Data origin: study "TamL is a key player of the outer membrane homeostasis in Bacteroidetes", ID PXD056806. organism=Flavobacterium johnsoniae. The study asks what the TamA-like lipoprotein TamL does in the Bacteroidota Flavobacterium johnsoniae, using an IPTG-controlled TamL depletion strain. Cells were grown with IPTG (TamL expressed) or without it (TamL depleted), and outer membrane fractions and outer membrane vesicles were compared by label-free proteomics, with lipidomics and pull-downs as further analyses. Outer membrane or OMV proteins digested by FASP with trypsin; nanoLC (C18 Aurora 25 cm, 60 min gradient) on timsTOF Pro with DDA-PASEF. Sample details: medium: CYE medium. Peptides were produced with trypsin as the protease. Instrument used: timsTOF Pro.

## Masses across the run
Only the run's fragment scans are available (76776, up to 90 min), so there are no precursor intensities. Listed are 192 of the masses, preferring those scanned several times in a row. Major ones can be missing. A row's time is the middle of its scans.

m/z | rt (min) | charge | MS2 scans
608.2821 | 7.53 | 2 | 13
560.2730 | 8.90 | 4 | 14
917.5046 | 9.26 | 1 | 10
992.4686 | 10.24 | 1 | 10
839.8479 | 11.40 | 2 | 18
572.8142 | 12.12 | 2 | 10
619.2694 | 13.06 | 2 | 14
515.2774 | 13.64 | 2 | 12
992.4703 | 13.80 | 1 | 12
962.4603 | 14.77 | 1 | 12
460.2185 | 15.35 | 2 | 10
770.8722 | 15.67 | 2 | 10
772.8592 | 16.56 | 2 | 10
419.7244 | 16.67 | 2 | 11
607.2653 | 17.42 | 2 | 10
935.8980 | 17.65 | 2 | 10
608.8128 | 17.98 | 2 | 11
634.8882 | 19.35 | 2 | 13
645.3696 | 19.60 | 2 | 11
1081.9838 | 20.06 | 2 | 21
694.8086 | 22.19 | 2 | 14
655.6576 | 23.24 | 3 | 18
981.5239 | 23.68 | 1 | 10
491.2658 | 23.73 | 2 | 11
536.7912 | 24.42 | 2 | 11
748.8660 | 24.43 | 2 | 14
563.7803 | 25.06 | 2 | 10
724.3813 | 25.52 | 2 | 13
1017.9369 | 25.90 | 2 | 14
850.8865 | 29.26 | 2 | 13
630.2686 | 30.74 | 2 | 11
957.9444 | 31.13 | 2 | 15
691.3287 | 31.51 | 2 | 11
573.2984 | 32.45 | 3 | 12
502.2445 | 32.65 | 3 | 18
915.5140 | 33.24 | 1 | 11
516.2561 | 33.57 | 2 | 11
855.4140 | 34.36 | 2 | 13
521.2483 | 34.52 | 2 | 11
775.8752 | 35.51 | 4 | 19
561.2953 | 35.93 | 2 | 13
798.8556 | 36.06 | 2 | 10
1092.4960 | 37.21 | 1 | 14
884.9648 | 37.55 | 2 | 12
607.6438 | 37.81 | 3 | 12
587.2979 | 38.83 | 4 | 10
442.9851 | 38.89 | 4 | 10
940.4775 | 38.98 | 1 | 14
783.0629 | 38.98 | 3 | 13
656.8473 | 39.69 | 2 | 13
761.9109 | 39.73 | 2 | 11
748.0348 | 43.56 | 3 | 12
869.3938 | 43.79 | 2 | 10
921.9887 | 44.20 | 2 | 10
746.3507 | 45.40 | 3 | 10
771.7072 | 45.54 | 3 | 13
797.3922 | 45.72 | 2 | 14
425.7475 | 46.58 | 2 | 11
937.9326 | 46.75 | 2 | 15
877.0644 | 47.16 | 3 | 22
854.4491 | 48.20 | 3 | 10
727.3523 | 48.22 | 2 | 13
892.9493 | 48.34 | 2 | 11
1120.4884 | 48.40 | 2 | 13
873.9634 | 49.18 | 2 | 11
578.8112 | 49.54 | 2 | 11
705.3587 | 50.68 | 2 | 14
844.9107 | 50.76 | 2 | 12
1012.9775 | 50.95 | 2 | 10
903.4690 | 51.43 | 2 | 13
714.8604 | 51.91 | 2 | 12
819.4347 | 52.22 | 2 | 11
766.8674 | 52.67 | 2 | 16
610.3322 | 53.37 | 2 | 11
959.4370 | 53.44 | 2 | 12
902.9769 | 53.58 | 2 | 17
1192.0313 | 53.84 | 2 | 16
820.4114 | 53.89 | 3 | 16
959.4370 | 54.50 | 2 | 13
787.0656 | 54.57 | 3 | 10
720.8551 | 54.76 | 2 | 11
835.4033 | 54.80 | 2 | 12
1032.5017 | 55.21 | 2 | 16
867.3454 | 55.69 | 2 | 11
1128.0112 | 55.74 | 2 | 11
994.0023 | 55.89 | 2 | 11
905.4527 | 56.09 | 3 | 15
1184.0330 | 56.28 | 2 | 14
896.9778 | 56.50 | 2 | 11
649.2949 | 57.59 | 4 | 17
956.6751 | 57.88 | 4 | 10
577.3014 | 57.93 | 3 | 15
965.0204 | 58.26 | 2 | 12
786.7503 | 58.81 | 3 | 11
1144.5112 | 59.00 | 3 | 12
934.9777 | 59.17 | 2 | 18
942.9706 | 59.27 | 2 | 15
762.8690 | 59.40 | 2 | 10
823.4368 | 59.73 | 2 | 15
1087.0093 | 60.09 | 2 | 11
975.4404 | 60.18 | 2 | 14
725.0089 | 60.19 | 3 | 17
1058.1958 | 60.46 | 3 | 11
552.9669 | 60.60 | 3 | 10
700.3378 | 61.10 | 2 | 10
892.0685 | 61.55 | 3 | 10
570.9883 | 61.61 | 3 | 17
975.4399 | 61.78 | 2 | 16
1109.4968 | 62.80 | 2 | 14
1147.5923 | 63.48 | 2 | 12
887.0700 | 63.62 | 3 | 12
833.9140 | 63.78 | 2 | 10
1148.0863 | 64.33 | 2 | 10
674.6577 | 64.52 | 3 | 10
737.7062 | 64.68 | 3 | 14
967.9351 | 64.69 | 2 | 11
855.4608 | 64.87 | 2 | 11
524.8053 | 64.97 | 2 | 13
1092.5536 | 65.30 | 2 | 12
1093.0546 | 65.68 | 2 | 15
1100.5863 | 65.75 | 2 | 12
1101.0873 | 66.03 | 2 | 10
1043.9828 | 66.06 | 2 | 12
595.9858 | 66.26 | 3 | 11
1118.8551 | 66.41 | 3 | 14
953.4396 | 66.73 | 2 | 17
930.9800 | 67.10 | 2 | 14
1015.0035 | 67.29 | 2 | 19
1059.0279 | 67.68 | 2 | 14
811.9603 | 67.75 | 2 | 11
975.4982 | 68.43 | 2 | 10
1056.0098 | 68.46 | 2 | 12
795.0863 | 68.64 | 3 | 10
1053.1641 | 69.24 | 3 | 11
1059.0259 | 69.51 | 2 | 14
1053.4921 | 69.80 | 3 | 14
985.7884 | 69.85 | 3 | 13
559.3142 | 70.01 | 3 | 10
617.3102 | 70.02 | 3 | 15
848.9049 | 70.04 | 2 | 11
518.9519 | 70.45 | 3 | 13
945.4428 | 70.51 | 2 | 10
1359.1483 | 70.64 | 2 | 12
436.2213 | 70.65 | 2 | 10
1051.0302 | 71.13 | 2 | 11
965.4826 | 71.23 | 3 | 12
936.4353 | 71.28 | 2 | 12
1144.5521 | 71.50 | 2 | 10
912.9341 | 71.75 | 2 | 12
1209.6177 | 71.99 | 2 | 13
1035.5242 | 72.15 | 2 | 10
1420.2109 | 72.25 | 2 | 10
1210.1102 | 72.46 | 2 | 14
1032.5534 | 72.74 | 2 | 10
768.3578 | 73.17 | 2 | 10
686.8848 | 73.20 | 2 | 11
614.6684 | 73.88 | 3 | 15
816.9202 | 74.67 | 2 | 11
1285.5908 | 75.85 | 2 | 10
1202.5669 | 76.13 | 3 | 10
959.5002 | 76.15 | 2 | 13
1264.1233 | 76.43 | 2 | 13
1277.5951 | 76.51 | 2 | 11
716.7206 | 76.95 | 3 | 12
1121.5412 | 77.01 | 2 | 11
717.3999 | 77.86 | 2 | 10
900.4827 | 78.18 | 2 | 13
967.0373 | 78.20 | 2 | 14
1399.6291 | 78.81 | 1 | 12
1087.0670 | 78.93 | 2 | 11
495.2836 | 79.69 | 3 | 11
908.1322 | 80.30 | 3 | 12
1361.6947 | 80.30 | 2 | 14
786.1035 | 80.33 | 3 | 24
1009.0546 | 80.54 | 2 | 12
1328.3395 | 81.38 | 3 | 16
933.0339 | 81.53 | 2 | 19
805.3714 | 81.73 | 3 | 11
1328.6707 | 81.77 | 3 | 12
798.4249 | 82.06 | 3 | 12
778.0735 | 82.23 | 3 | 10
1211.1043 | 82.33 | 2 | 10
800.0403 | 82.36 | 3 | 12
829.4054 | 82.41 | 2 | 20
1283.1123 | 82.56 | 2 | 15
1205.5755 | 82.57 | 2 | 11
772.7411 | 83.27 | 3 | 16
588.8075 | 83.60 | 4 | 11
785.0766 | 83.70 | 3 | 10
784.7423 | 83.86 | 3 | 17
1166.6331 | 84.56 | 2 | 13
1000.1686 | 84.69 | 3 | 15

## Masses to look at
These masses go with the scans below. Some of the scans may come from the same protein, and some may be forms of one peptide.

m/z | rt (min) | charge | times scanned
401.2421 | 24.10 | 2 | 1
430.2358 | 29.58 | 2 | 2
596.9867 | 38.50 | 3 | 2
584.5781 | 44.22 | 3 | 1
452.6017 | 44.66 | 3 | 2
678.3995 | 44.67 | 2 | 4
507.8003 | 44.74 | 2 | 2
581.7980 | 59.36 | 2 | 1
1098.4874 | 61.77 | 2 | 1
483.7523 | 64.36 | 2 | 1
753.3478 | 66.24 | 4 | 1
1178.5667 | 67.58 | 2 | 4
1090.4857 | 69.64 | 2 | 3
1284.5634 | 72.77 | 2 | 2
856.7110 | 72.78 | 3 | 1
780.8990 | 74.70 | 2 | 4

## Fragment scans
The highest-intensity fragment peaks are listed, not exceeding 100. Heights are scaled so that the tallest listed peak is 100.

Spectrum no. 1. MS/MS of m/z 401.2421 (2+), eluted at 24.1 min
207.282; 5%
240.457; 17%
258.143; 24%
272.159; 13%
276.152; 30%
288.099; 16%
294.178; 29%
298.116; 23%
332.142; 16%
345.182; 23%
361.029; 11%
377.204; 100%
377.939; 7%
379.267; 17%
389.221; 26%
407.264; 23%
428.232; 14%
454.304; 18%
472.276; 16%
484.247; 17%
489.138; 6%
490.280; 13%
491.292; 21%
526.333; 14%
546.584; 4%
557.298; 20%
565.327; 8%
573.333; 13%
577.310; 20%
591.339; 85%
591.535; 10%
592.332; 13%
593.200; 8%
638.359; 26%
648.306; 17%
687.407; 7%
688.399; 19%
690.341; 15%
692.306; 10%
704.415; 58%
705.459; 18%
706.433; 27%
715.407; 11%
First choice: PLTLTEK, probability 0.98
From: Aconitate hydratase A (Fjoh_1952, A5FII8)
Peak identities:
276.152  y2
377.204  y3
490.280  y4
591.339  y5
704.415  y6
526.333  b5
258.143  y2-H2O
472.276  y4-H2O
573.333  y5-H2O
294.178  b3-H2O
407.264  b4-H2O

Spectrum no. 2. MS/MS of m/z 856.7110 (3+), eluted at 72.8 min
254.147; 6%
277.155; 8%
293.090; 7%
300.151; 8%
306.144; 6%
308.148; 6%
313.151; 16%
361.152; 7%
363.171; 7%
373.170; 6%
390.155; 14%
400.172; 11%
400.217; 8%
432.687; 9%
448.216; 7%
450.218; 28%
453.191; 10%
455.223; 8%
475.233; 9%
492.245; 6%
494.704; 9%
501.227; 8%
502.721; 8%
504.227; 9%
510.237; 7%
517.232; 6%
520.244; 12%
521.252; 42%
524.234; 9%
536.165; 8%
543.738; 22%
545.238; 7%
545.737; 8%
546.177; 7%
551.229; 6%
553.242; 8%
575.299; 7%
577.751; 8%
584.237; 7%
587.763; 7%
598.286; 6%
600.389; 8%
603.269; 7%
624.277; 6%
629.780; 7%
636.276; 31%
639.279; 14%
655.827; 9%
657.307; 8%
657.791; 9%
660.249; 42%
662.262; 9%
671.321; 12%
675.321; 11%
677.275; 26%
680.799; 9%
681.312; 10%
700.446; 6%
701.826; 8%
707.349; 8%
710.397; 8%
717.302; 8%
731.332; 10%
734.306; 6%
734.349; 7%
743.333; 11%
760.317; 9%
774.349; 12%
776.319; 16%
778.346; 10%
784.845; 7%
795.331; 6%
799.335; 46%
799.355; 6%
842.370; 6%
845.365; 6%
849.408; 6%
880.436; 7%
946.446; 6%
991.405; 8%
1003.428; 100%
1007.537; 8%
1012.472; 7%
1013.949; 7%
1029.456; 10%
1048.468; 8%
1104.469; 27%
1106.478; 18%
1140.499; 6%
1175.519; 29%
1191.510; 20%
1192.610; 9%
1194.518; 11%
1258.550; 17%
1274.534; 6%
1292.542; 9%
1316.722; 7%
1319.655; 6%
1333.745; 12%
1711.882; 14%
First choice: GTIC[+57.0215]NMGAEIGATTSTFGYDASMGR, probability 0.90
From: Aconitate hydratase A (Fjoh_1952, A5FII8)
Peak identities:
450.218  y4
521.252  y5
636.276  y6
799.335  y7
400.172  y7(2+)
1003.428  y9
1191.510  y11
1292.542  y12
946.446  y19(2+)
677.275  b6
734.306  b7
1104.469  b11
1175.519  b12
504.227  y5-NH3
543.738  y10-H2O(2+)
1274.534  y12-H2O
254.147  b3-H2O
660.249  b6-NH3
1029.456  b10-H2O
1258.550  b13-H2O
306.144  int. TFG

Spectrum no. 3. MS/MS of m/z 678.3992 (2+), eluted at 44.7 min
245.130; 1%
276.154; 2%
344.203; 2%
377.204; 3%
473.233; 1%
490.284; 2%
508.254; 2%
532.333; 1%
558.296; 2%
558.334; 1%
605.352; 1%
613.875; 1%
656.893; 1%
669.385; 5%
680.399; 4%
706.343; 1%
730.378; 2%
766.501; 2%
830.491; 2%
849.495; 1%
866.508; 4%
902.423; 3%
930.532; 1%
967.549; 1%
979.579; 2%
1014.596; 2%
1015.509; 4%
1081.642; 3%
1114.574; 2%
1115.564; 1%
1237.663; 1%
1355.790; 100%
First choice: ELVGRPLTLTEK, probability 0.50 / EIVGRPLTLTEK, probability 0.50
The sequence fits with Ile and with Leu.
From: Aconitate hydratase A (Fjoh_1952, A5FII8)
Peak identities for the leading candidate:
276.154  y2
377.204  y3
490.284  y4
1014.596  y9
613.875  y11(2+)
866.508  b8
979.579  b9
605.352  b11(2+)
344.203  y6-NH3(2+)
849.495  b8-NH3
669.385  p-H2O(2+)
1355.790  p

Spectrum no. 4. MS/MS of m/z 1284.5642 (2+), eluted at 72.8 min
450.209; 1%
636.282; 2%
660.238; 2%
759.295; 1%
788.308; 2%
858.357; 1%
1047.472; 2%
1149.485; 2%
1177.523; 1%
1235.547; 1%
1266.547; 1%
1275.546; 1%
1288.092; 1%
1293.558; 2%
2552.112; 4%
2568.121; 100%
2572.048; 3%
First choice: GTIC[+57.0215]NMGAEIGATTSTFGYDASMGR, probability 0.60
From: Aconitate hydratase A (Fjoh_1952, A5FII8), if the peptide is right
Peak identities:
450.209  y4
636.282  y6
1047.472  b10
660.238  b6-NH3
788.308  b8-NH3
1275.546  p-H2O(2+)
2568.121  p

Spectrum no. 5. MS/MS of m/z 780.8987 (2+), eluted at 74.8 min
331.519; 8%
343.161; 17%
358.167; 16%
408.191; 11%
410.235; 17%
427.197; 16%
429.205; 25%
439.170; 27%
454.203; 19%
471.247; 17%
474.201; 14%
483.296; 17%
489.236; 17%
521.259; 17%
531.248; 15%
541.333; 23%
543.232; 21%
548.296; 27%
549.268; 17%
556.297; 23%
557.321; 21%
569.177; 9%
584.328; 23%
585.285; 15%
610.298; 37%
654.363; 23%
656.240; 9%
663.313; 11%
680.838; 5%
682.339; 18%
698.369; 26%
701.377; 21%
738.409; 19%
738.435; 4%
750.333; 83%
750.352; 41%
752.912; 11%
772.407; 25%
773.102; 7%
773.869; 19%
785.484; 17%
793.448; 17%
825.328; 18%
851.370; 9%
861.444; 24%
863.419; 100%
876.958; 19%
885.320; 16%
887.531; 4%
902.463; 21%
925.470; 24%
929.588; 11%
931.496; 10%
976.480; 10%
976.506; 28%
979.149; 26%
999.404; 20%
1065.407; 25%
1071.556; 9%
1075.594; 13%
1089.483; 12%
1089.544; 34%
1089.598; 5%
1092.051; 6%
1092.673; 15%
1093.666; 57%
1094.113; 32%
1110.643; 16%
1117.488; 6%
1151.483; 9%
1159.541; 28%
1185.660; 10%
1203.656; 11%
First choice: ELNDLLLSSADGWK, probability 0.90
From: Hypothetical lipoprotein (Fjoh_2891, A5FFW4)
Peak identities:
663.313  y6
750.333  y7
863.419  y8
976.506  y9
1089.598  y10
585.285  b5
698.369  b6
793.448  b7-H2O

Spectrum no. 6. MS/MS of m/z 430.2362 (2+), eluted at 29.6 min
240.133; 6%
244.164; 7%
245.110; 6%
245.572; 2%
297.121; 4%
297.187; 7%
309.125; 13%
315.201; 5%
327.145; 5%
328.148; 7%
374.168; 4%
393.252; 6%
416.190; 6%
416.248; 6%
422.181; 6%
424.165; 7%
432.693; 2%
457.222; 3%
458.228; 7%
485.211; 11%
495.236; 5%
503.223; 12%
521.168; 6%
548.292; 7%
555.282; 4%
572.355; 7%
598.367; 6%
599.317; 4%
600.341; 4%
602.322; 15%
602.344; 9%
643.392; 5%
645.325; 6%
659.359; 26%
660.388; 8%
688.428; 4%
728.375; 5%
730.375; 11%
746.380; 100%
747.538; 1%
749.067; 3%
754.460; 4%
First choice: LSGWTAPK, probability 0.99
From: Aconitate hydratase A (Fjoh_1952, A5FII8)
Peak identities:
244.164  y2
315.201  y3
416.248  y4
602.322  y5
746.380  y7
728.375  y7-H2O
240.133  b3-H2O
416.190  int. GWTA

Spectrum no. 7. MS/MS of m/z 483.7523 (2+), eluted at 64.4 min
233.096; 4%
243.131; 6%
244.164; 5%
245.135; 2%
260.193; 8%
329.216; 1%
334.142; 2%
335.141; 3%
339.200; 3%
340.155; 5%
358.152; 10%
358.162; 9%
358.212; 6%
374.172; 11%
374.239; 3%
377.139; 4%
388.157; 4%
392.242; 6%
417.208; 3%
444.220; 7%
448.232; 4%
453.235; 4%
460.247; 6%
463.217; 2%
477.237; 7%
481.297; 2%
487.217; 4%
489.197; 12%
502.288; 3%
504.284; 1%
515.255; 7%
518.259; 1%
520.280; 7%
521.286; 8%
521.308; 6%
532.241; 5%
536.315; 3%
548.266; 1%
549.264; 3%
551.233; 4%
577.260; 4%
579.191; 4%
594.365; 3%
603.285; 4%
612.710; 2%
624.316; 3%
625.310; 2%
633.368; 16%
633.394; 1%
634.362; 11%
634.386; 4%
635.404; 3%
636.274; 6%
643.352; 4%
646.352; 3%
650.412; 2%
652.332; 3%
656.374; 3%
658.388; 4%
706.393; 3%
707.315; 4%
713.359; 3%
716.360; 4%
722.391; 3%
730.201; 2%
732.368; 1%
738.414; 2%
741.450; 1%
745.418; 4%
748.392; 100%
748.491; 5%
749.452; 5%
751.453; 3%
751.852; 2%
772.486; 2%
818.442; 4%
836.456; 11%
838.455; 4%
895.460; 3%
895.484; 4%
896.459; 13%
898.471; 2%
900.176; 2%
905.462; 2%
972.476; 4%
First choice: AFDIEMIK, probability 0.98
From: Aconitate hydratase A (Fjoh_1952, A5FII8)
Peak identities:
260.193  y2
520.280  y4
633.368  y5
748.392  y6
895.460  y7
448.232  y7(2+)
334.142  b3
707.315  b6
358.162  int. DIE
374.172  int. IEM

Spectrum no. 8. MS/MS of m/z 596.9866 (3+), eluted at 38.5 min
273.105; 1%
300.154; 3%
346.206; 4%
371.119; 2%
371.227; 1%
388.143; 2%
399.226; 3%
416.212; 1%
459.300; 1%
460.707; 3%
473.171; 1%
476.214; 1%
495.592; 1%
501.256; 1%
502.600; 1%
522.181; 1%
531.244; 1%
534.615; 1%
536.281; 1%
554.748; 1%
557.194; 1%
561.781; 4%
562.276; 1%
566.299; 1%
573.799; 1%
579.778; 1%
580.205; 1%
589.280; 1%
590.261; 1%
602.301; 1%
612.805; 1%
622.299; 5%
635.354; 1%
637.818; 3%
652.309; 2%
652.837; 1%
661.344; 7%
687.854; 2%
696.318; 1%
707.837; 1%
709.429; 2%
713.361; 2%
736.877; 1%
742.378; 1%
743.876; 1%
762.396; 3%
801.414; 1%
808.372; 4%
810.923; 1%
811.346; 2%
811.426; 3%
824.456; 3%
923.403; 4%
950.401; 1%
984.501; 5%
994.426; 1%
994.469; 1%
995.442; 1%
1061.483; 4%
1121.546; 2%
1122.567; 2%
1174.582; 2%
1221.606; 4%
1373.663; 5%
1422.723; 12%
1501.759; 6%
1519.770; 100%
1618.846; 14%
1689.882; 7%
First choice: VAVPTTVHC[+57.0215]DHLIQAK, probability 0.99
From: Aconitate hydratase A (Fjoh_1952, A5FII8)
Peak identities:
346.206  y3
459.300  y4
709.429  y6
824.456  y7
984.501  y8
1121.546  y9
661.344  y11(2+)
1422.723  y12
1519.770  y13
1618.846  y14
1689.882  y15
602.301  y10-NH3(2+)
652.837  y11-NH3(2+)
1501.759  y13-H2O
801.414  y14-NH3(2+)
713.361  b13-H2O(2+)
399.226  int. VPTT
696.318  int. PTTVHC[+57.0215]

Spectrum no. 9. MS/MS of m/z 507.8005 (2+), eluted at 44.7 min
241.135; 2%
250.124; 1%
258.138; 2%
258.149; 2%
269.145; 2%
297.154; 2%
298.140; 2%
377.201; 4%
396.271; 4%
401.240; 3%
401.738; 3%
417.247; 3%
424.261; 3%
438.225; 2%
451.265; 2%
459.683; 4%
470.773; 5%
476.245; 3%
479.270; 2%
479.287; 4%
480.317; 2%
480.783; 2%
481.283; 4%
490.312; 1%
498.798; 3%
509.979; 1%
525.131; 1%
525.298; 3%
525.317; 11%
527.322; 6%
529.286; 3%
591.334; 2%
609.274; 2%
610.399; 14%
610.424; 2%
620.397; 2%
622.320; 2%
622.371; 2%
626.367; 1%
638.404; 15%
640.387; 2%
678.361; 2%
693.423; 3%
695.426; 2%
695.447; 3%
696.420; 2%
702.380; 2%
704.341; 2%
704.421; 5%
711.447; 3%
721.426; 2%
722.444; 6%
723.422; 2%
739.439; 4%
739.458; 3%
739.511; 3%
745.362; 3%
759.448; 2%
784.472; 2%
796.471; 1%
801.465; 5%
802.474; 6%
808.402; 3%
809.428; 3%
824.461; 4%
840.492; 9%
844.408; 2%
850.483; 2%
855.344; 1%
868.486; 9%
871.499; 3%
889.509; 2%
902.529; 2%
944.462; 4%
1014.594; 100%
Relative to scan 1, the neutral mass is about 213.12 Da heavier. The peaks in common include scan 1's y3, y5 and y6. Moved by the same mass: that scan's b5 to 739.439 (b7 here).
First choice: GRPLTLTEK, probability 0.99
From: Aconitate hydratase A (Fjoh_1952, A5FII8)
Peak identities:
377.201  y3
591.334  y5
704.421  y6
801.465  y7
401.240  y7(2+)
479.287  y8(2+)
424.261  b4
525.317  b5
638.404  b6
739.439  b7
868.486  b8
258.149  y2-H2O
470.773  y8-NH3(2+)
620.397  b6-H2O
721.426  b7-H2O
850.483  b8-H2O
396.271  a4
610.399  a6
711.447  a7
840.492  a8
498.798  p-H2O(2+)
1014.594  p

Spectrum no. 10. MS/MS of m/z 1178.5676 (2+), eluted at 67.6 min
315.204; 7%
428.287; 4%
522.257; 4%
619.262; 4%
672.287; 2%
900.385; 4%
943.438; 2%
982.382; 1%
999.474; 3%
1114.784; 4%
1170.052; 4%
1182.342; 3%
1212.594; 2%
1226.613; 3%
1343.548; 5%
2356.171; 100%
First choice: LINEDGEEVMLDAPTGDELPAK, probability 0.60
From: Aconitate hydratase A (Fjoh_1952, A5FII8), if the peptide is right
Peak identities:
315.204  y3
428.287  y4
1226.613  y12
900.385  b8
999.474  b9
1170.052  p-NH3(2+)

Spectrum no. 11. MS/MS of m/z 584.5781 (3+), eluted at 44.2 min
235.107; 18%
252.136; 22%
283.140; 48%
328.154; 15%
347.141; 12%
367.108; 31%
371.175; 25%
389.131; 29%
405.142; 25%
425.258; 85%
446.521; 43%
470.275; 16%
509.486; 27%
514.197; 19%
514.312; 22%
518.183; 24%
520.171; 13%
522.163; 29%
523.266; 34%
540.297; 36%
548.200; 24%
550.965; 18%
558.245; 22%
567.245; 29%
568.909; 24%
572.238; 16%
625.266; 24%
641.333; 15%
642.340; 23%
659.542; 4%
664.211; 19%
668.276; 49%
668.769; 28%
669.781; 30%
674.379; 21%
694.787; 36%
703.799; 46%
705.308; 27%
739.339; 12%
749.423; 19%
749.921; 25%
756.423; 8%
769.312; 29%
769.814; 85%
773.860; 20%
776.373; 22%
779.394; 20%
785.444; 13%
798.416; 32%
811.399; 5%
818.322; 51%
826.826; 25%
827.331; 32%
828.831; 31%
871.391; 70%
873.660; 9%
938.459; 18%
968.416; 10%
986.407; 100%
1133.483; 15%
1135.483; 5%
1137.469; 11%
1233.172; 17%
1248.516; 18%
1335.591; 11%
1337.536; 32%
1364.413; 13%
First choice: VDMASDFDDDTDIHR, probability 0.99
From: Hypothetical lipoprotein (Fjoh_2891, A5FFW4)
Peak identities:
425.258  y3
540.297  y4
641.333  y5
871.391  y7
986.407  y8
1133.483  y9
567.245  y9(2+)
1248.516  y10
668.276  y11(2+)
703.799  y12(2+)
769.312  y13(2+)
826.826  y14(2+)
523.266  y4-NH3
739.339  y6-NH3
968.416  y8-H2O
558.245  y9-H2O(2+)
694.787  y12-H2O(2+)
818.322  y14-NH3(2+)
405.142  int. DMAS
827.331  y14(2+) isotope

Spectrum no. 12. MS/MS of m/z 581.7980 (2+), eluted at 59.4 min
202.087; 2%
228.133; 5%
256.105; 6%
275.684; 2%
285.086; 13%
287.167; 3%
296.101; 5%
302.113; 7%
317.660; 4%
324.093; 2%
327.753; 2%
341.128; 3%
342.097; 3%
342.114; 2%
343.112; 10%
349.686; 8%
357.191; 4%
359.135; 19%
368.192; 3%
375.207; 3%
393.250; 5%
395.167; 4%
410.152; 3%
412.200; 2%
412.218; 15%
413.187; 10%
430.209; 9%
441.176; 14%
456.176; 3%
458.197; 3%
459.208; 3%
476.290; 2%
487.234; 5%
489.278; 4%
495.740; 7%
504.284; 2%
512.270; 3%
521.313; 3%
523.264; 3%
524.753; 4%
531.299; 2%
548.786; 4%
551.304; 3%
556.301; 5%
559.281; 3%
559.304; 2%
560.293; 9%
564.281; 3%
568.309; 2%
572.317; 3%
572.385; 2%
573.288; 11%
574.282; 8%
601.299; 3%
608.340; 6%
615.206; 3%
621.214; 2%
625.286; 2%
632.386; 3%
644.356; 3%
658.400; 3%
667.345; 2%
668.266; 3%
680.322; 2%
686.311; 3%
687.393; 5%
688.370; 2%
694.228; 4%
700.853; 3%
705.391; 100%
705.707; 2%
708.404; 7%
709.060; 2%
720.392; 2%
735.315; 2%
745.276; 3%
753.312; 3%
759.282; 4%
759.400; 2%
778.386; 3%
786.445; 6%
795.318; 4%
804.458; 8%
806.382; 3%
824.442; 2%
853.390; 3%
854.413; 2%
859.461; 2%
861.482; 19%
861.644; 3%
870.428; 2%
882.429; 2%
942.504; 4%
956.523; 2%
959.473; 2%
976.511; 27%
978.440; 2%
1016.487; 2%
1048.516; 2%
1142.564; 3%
First choice: WDGVPSQVFK, probability 0.99
From: Aconitate hydratase A (Fjoh_1952, A5FII8)
Peak identities:
393.250  y3
521.313  y4
608.340  y5
705.391  y6
804.458  y7
861.482  y8
976.511  y9
302.113  b2
359.135  b3
458.197  b4
1016.487  b9
504.284  y4-NH3
688.370  y6-NH3
786.445  y7-H2O
959.473  y9-NH3
341.128  b3-H2O
753.312  b7-NH3
430.209  a4
573.288  p-NH3(2+)
228.133  int. QV
412.218  int. VPSQ

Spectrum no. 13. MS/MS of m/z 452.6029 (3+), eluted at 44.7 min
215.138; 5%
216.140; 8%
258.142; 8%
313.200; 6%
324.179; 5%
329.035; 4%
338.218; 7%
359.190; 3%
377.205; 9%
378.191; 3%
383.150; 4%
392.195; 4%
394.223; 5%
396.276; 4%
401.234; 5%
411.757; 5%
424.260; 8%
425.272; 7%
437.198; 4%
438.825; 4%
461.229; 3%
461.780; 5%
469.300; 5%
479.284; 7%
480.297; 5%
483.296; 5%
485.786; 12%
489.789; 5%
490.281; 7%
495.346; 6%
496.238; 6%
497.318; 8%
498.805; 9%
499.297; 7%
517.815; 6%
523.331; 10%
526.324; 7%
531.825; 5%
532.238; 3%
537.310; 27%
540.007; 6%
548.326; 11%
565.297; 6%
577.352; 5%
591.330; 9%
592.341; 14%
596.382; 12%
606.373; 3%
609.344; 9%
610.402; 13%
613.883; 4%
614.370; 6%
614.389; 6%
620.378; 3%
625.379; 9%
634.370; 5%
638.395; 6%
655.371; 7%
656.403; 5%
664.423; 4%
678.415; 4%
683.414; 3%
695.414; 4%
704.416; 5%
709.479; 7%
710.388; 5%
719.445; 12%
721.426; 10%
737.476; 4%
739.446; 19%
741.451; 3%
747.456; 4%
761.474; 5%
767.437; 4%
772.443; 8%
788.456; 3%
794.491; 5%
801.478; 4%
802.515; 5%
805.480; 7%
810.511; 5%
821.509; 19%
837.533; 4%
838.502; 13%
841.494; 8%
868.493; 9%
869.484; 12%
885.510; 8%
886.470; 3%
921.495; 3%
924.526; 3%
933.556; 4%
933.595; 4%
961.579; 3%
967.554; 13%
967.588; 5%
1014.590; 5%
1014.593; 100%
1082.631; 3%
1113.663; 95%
First choice: ELVGRPLTLTEK, probability 0.50 / EIVGRPLTLTEK, probability 0.50
The sequence fits with Ile and with Leu.
From: Aconitate hydratase A (Fjoh_1952, A5FII8)
Peak identities for the leading candidate:
377.205  y3
490.281  y4
591.330  y5
704.416  y6
801.478  y7
401.234  y7(2+)
479.284  y8(2+)
1014.593  y9
1113.663  y10
613.883  y11(2+)
258.142  y2-H2O
359.190  y3-H2O
498.805  y9-H2O(2+)
499.297  y9-NH3(2+)
548.326  y10-H2O(2+)
537.310  b5-H2O
634.370  b6-H2O
747.456  b7-H2O
961.579  b9-H2O
531.825  b10-H2O(2+)
215.138  a2
313.200  int. VGR
425.272  int. PLTL
526.324  int. PLTLT
614.389  y11(2+) isotope

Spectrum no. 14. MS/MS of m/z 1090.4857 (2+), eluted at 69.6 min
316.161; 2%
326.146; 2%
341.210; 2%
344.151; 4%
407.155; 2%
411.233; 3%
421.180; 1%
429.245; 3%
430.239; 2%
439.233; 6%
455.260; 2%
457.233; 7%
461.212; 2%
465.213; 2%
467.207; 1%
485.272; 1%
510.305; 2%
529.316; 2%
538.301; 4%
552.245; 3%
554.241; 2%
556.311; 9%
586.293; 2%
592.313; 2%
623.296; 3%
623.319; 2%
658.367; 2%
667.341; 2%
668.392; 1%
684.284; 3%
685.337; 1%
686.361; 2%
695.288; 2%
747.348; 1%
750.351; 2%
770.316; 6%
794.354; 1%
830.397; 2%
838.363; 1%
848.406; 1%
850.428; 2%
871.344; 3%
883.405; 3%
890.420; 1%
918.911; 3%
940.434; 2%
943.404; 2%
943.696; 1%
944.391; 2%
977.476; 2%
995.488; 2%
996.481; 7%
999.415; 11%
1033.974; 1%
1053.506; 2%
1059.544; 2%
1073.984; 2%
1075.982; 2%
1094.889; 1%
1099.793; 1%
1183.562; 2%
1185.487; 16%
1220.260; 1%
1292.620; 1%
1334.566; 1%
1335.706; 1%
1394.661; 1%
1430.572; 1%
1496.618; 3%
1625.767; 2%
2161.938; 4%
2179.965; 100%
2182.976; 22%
First choice: GGTGAIVEYFGEGATSMSC[+57.0215]TGK, probability 0.90
From: Aconitate hydratase A (Fjoh_1952, A5FII8)
Peak identities:
465.213  y4
552.245  y5
770.316  y7
999.415  y10
1185.487  y12
918.911  y17(2+)
344.151  b5
457.233  b6
556.311  b7
848.406  b9
995.488  b10
326.146  b5-H2O
439.233  b6-H2O
538.301  b7-H2O
667.341  b8-H2O
830.397  b9-H2O
977.476  b10-H2O
316.161  a5
429.245  a6
2179.965  p

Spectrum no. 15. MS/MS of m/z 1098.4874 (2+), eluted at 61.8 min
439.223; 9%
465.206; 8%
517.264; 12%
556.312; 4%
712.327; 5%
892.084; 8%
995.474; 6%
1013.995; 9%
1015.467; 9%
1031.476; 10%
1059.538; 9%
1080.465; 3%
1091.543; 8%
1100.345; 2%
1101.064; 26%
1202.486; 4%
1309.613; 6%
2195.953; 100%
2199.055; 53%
Compared with scan 14, this peptide measures about 16.00 Da heavier. Shared peaks include that scan's b7, b10 and y4.
First choice: GGTGAIVEYFGEGATSM[+15.9949]SC[+57.0215]TGK, probability 0.60
From: Aconitate hydratase A (Fjoh_1952, A5FII8), if the peptide is right
Peak identities:
465.206  y4
556.312  b7
995.474  b10
1309.613  b14
1080.465  y11-CH4SO
439.223  b6-H2O
2195.953  p

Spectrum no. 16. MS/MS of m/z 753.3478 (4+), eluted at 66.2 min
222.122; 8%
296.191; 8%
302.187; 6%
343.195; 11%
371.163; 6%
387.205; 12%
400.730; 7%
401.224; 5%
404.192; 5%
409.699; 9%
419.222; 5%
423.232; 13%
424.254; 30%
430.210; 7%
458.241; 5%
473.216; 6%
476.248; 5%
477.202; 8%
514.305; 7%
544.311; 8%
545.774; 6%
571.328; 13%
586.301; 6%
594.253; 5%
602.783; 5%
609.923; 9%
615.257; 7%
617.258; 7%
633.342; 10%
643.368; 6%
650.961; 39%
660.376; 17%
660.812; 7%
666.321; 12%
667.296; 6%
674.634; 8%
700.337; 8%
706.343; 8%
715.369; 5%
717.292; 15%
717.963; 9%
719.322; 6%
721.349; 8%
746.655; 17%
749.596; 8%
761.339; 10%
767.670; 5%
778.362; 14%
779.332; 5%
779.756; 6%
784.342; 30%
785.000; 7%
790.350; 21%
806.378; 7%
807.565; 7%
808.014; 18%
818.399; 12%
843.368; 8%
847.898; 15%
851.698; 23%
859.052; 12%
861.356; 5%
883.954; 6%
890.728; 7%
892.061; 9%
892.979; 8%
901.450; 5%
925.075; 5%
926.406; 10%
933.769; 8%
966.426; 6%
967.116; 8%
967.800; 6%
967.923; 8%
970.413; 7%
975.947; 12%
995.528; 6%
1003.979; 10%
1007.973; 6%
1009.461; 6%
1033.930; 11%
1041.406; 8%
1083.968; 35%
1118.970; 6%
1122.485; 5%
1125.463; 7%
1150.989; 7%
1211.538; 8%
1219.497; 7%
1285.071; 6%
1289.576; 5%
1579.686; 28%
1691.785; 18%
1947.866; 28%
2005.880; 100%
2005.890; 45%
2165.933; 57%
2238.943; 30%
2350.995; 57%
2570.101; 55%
First choice: IGATVFANAC[+57.0215]GPC[+57.0215]IGMWDRDGAEKEER, probability 0.99
From: Aconitate hydratase A (Fjoh_1952, A5FII8)
Peak identities:
818.399  y7
409.699  y7(2+)
602.783  y10(2+)
761.339  y12(2+)
1691.785  y14
926.406  y15(2+)
2005.890  y17
2165.933  y18
1118.970  y19(2+)
2350.995  y20
784.342  y20(3+)
1211.538  y21(2+)
808.014  y21(3+)
1285.071  y22(2+)
966.426  y26(3+)
343.195  b4
660.376  b7
1289.576  b24(2+)
424.254  b5-H2O
571.328  b6-H2O
404.192  int. FANA

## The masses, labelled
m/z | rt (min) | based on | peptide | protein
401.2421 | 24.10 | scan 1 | PLTLTEK | Aconitate hydratase A (A5FII8)
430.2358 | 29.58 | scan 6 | LSGWTAPK | Aconitate hydratase A (A5FII8)
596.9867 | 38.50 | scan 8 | VAVPTTVHC[+57.0215]DHLIQAK | Aconitate hydratase A (A5FII8)
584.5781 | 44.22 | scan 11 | VDMASDFDDDTDIHR | Hypothetical lipoprotein (A5FFW4)
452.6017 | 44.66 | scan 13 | ELVGRPLTLTEK (I or L uncertain) | Aconitate hydratase A (A5FII8)
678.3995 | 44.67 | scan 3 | ELVGRPLTLTEK (I or L uncertain) | Aconitate hydratase A (A5FII8)
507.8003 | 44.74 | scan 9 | GRPLTLTEK | Aconitate hydratase A (A5FII8)
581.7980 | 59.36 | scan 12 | WDGVPSQVFK | Aconitate hydratase A (A5FII8)
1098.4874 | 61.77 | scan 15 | GGTGAIVEYFGEGATSM[+15.9949]SC[+57.0215]TGK (uncertain) | Aconitate hydratase A (A5FII8), if the peptide is right
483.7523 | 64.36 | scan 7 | AFDIEMIK | Aconitate hydratase A (A5FII8)
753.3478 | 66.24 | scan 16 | IGATVFANAC[+57.0215]GPC[+57.0215]IGMWDRDGAEKEER | Aconitate hydratase A (A5FII8)
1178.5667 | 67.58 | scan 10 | LINEDGEEVMLDAPTGDELPAK (uncertain) | Aconitate hydratase A (A5FII8), if the peptide is right
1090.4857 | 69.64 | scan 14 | GGTGAIVEYFGEGATSMSC[+57.0215]TGK | Aconitate hydratase A (A5FII8)
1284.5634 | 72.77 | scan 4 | GTIC[+57.0215]NMGAEIGATTSTFGYDASMGR (uncertain) | Aconitate hydratase A (A5FII8), if the peptide is right
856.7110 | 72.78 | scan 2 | GTIC[+57.0215]NMGAEIGATTSTFGYDASMGR | Aconitate hydratase A (A5FII8)
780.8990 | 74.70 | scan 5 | ELNDLLLSSADGWK | Hypothetical lipoprotein (A5FFW4)

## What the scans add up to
- Scans 1, 2, 3, 6, 7, 8, 9, 12, 13, 14 and 16: 10 peptides of Aconitate hydratase A (Fjoh_1952, A5FII8). These scans cover residues 13-20, 35-46, 53-62, 97-112, 217-224, 238-284 and 424-450 of its 765 residues. Scans 4, 10 and 15 may belong here too.
- Scans 5 and 11: 2 peptides of Hypothetical lipoprotein (Fjoh_2891, A5FFW4). These scans cover residues 45-58 and 83-97 of its 447 residues.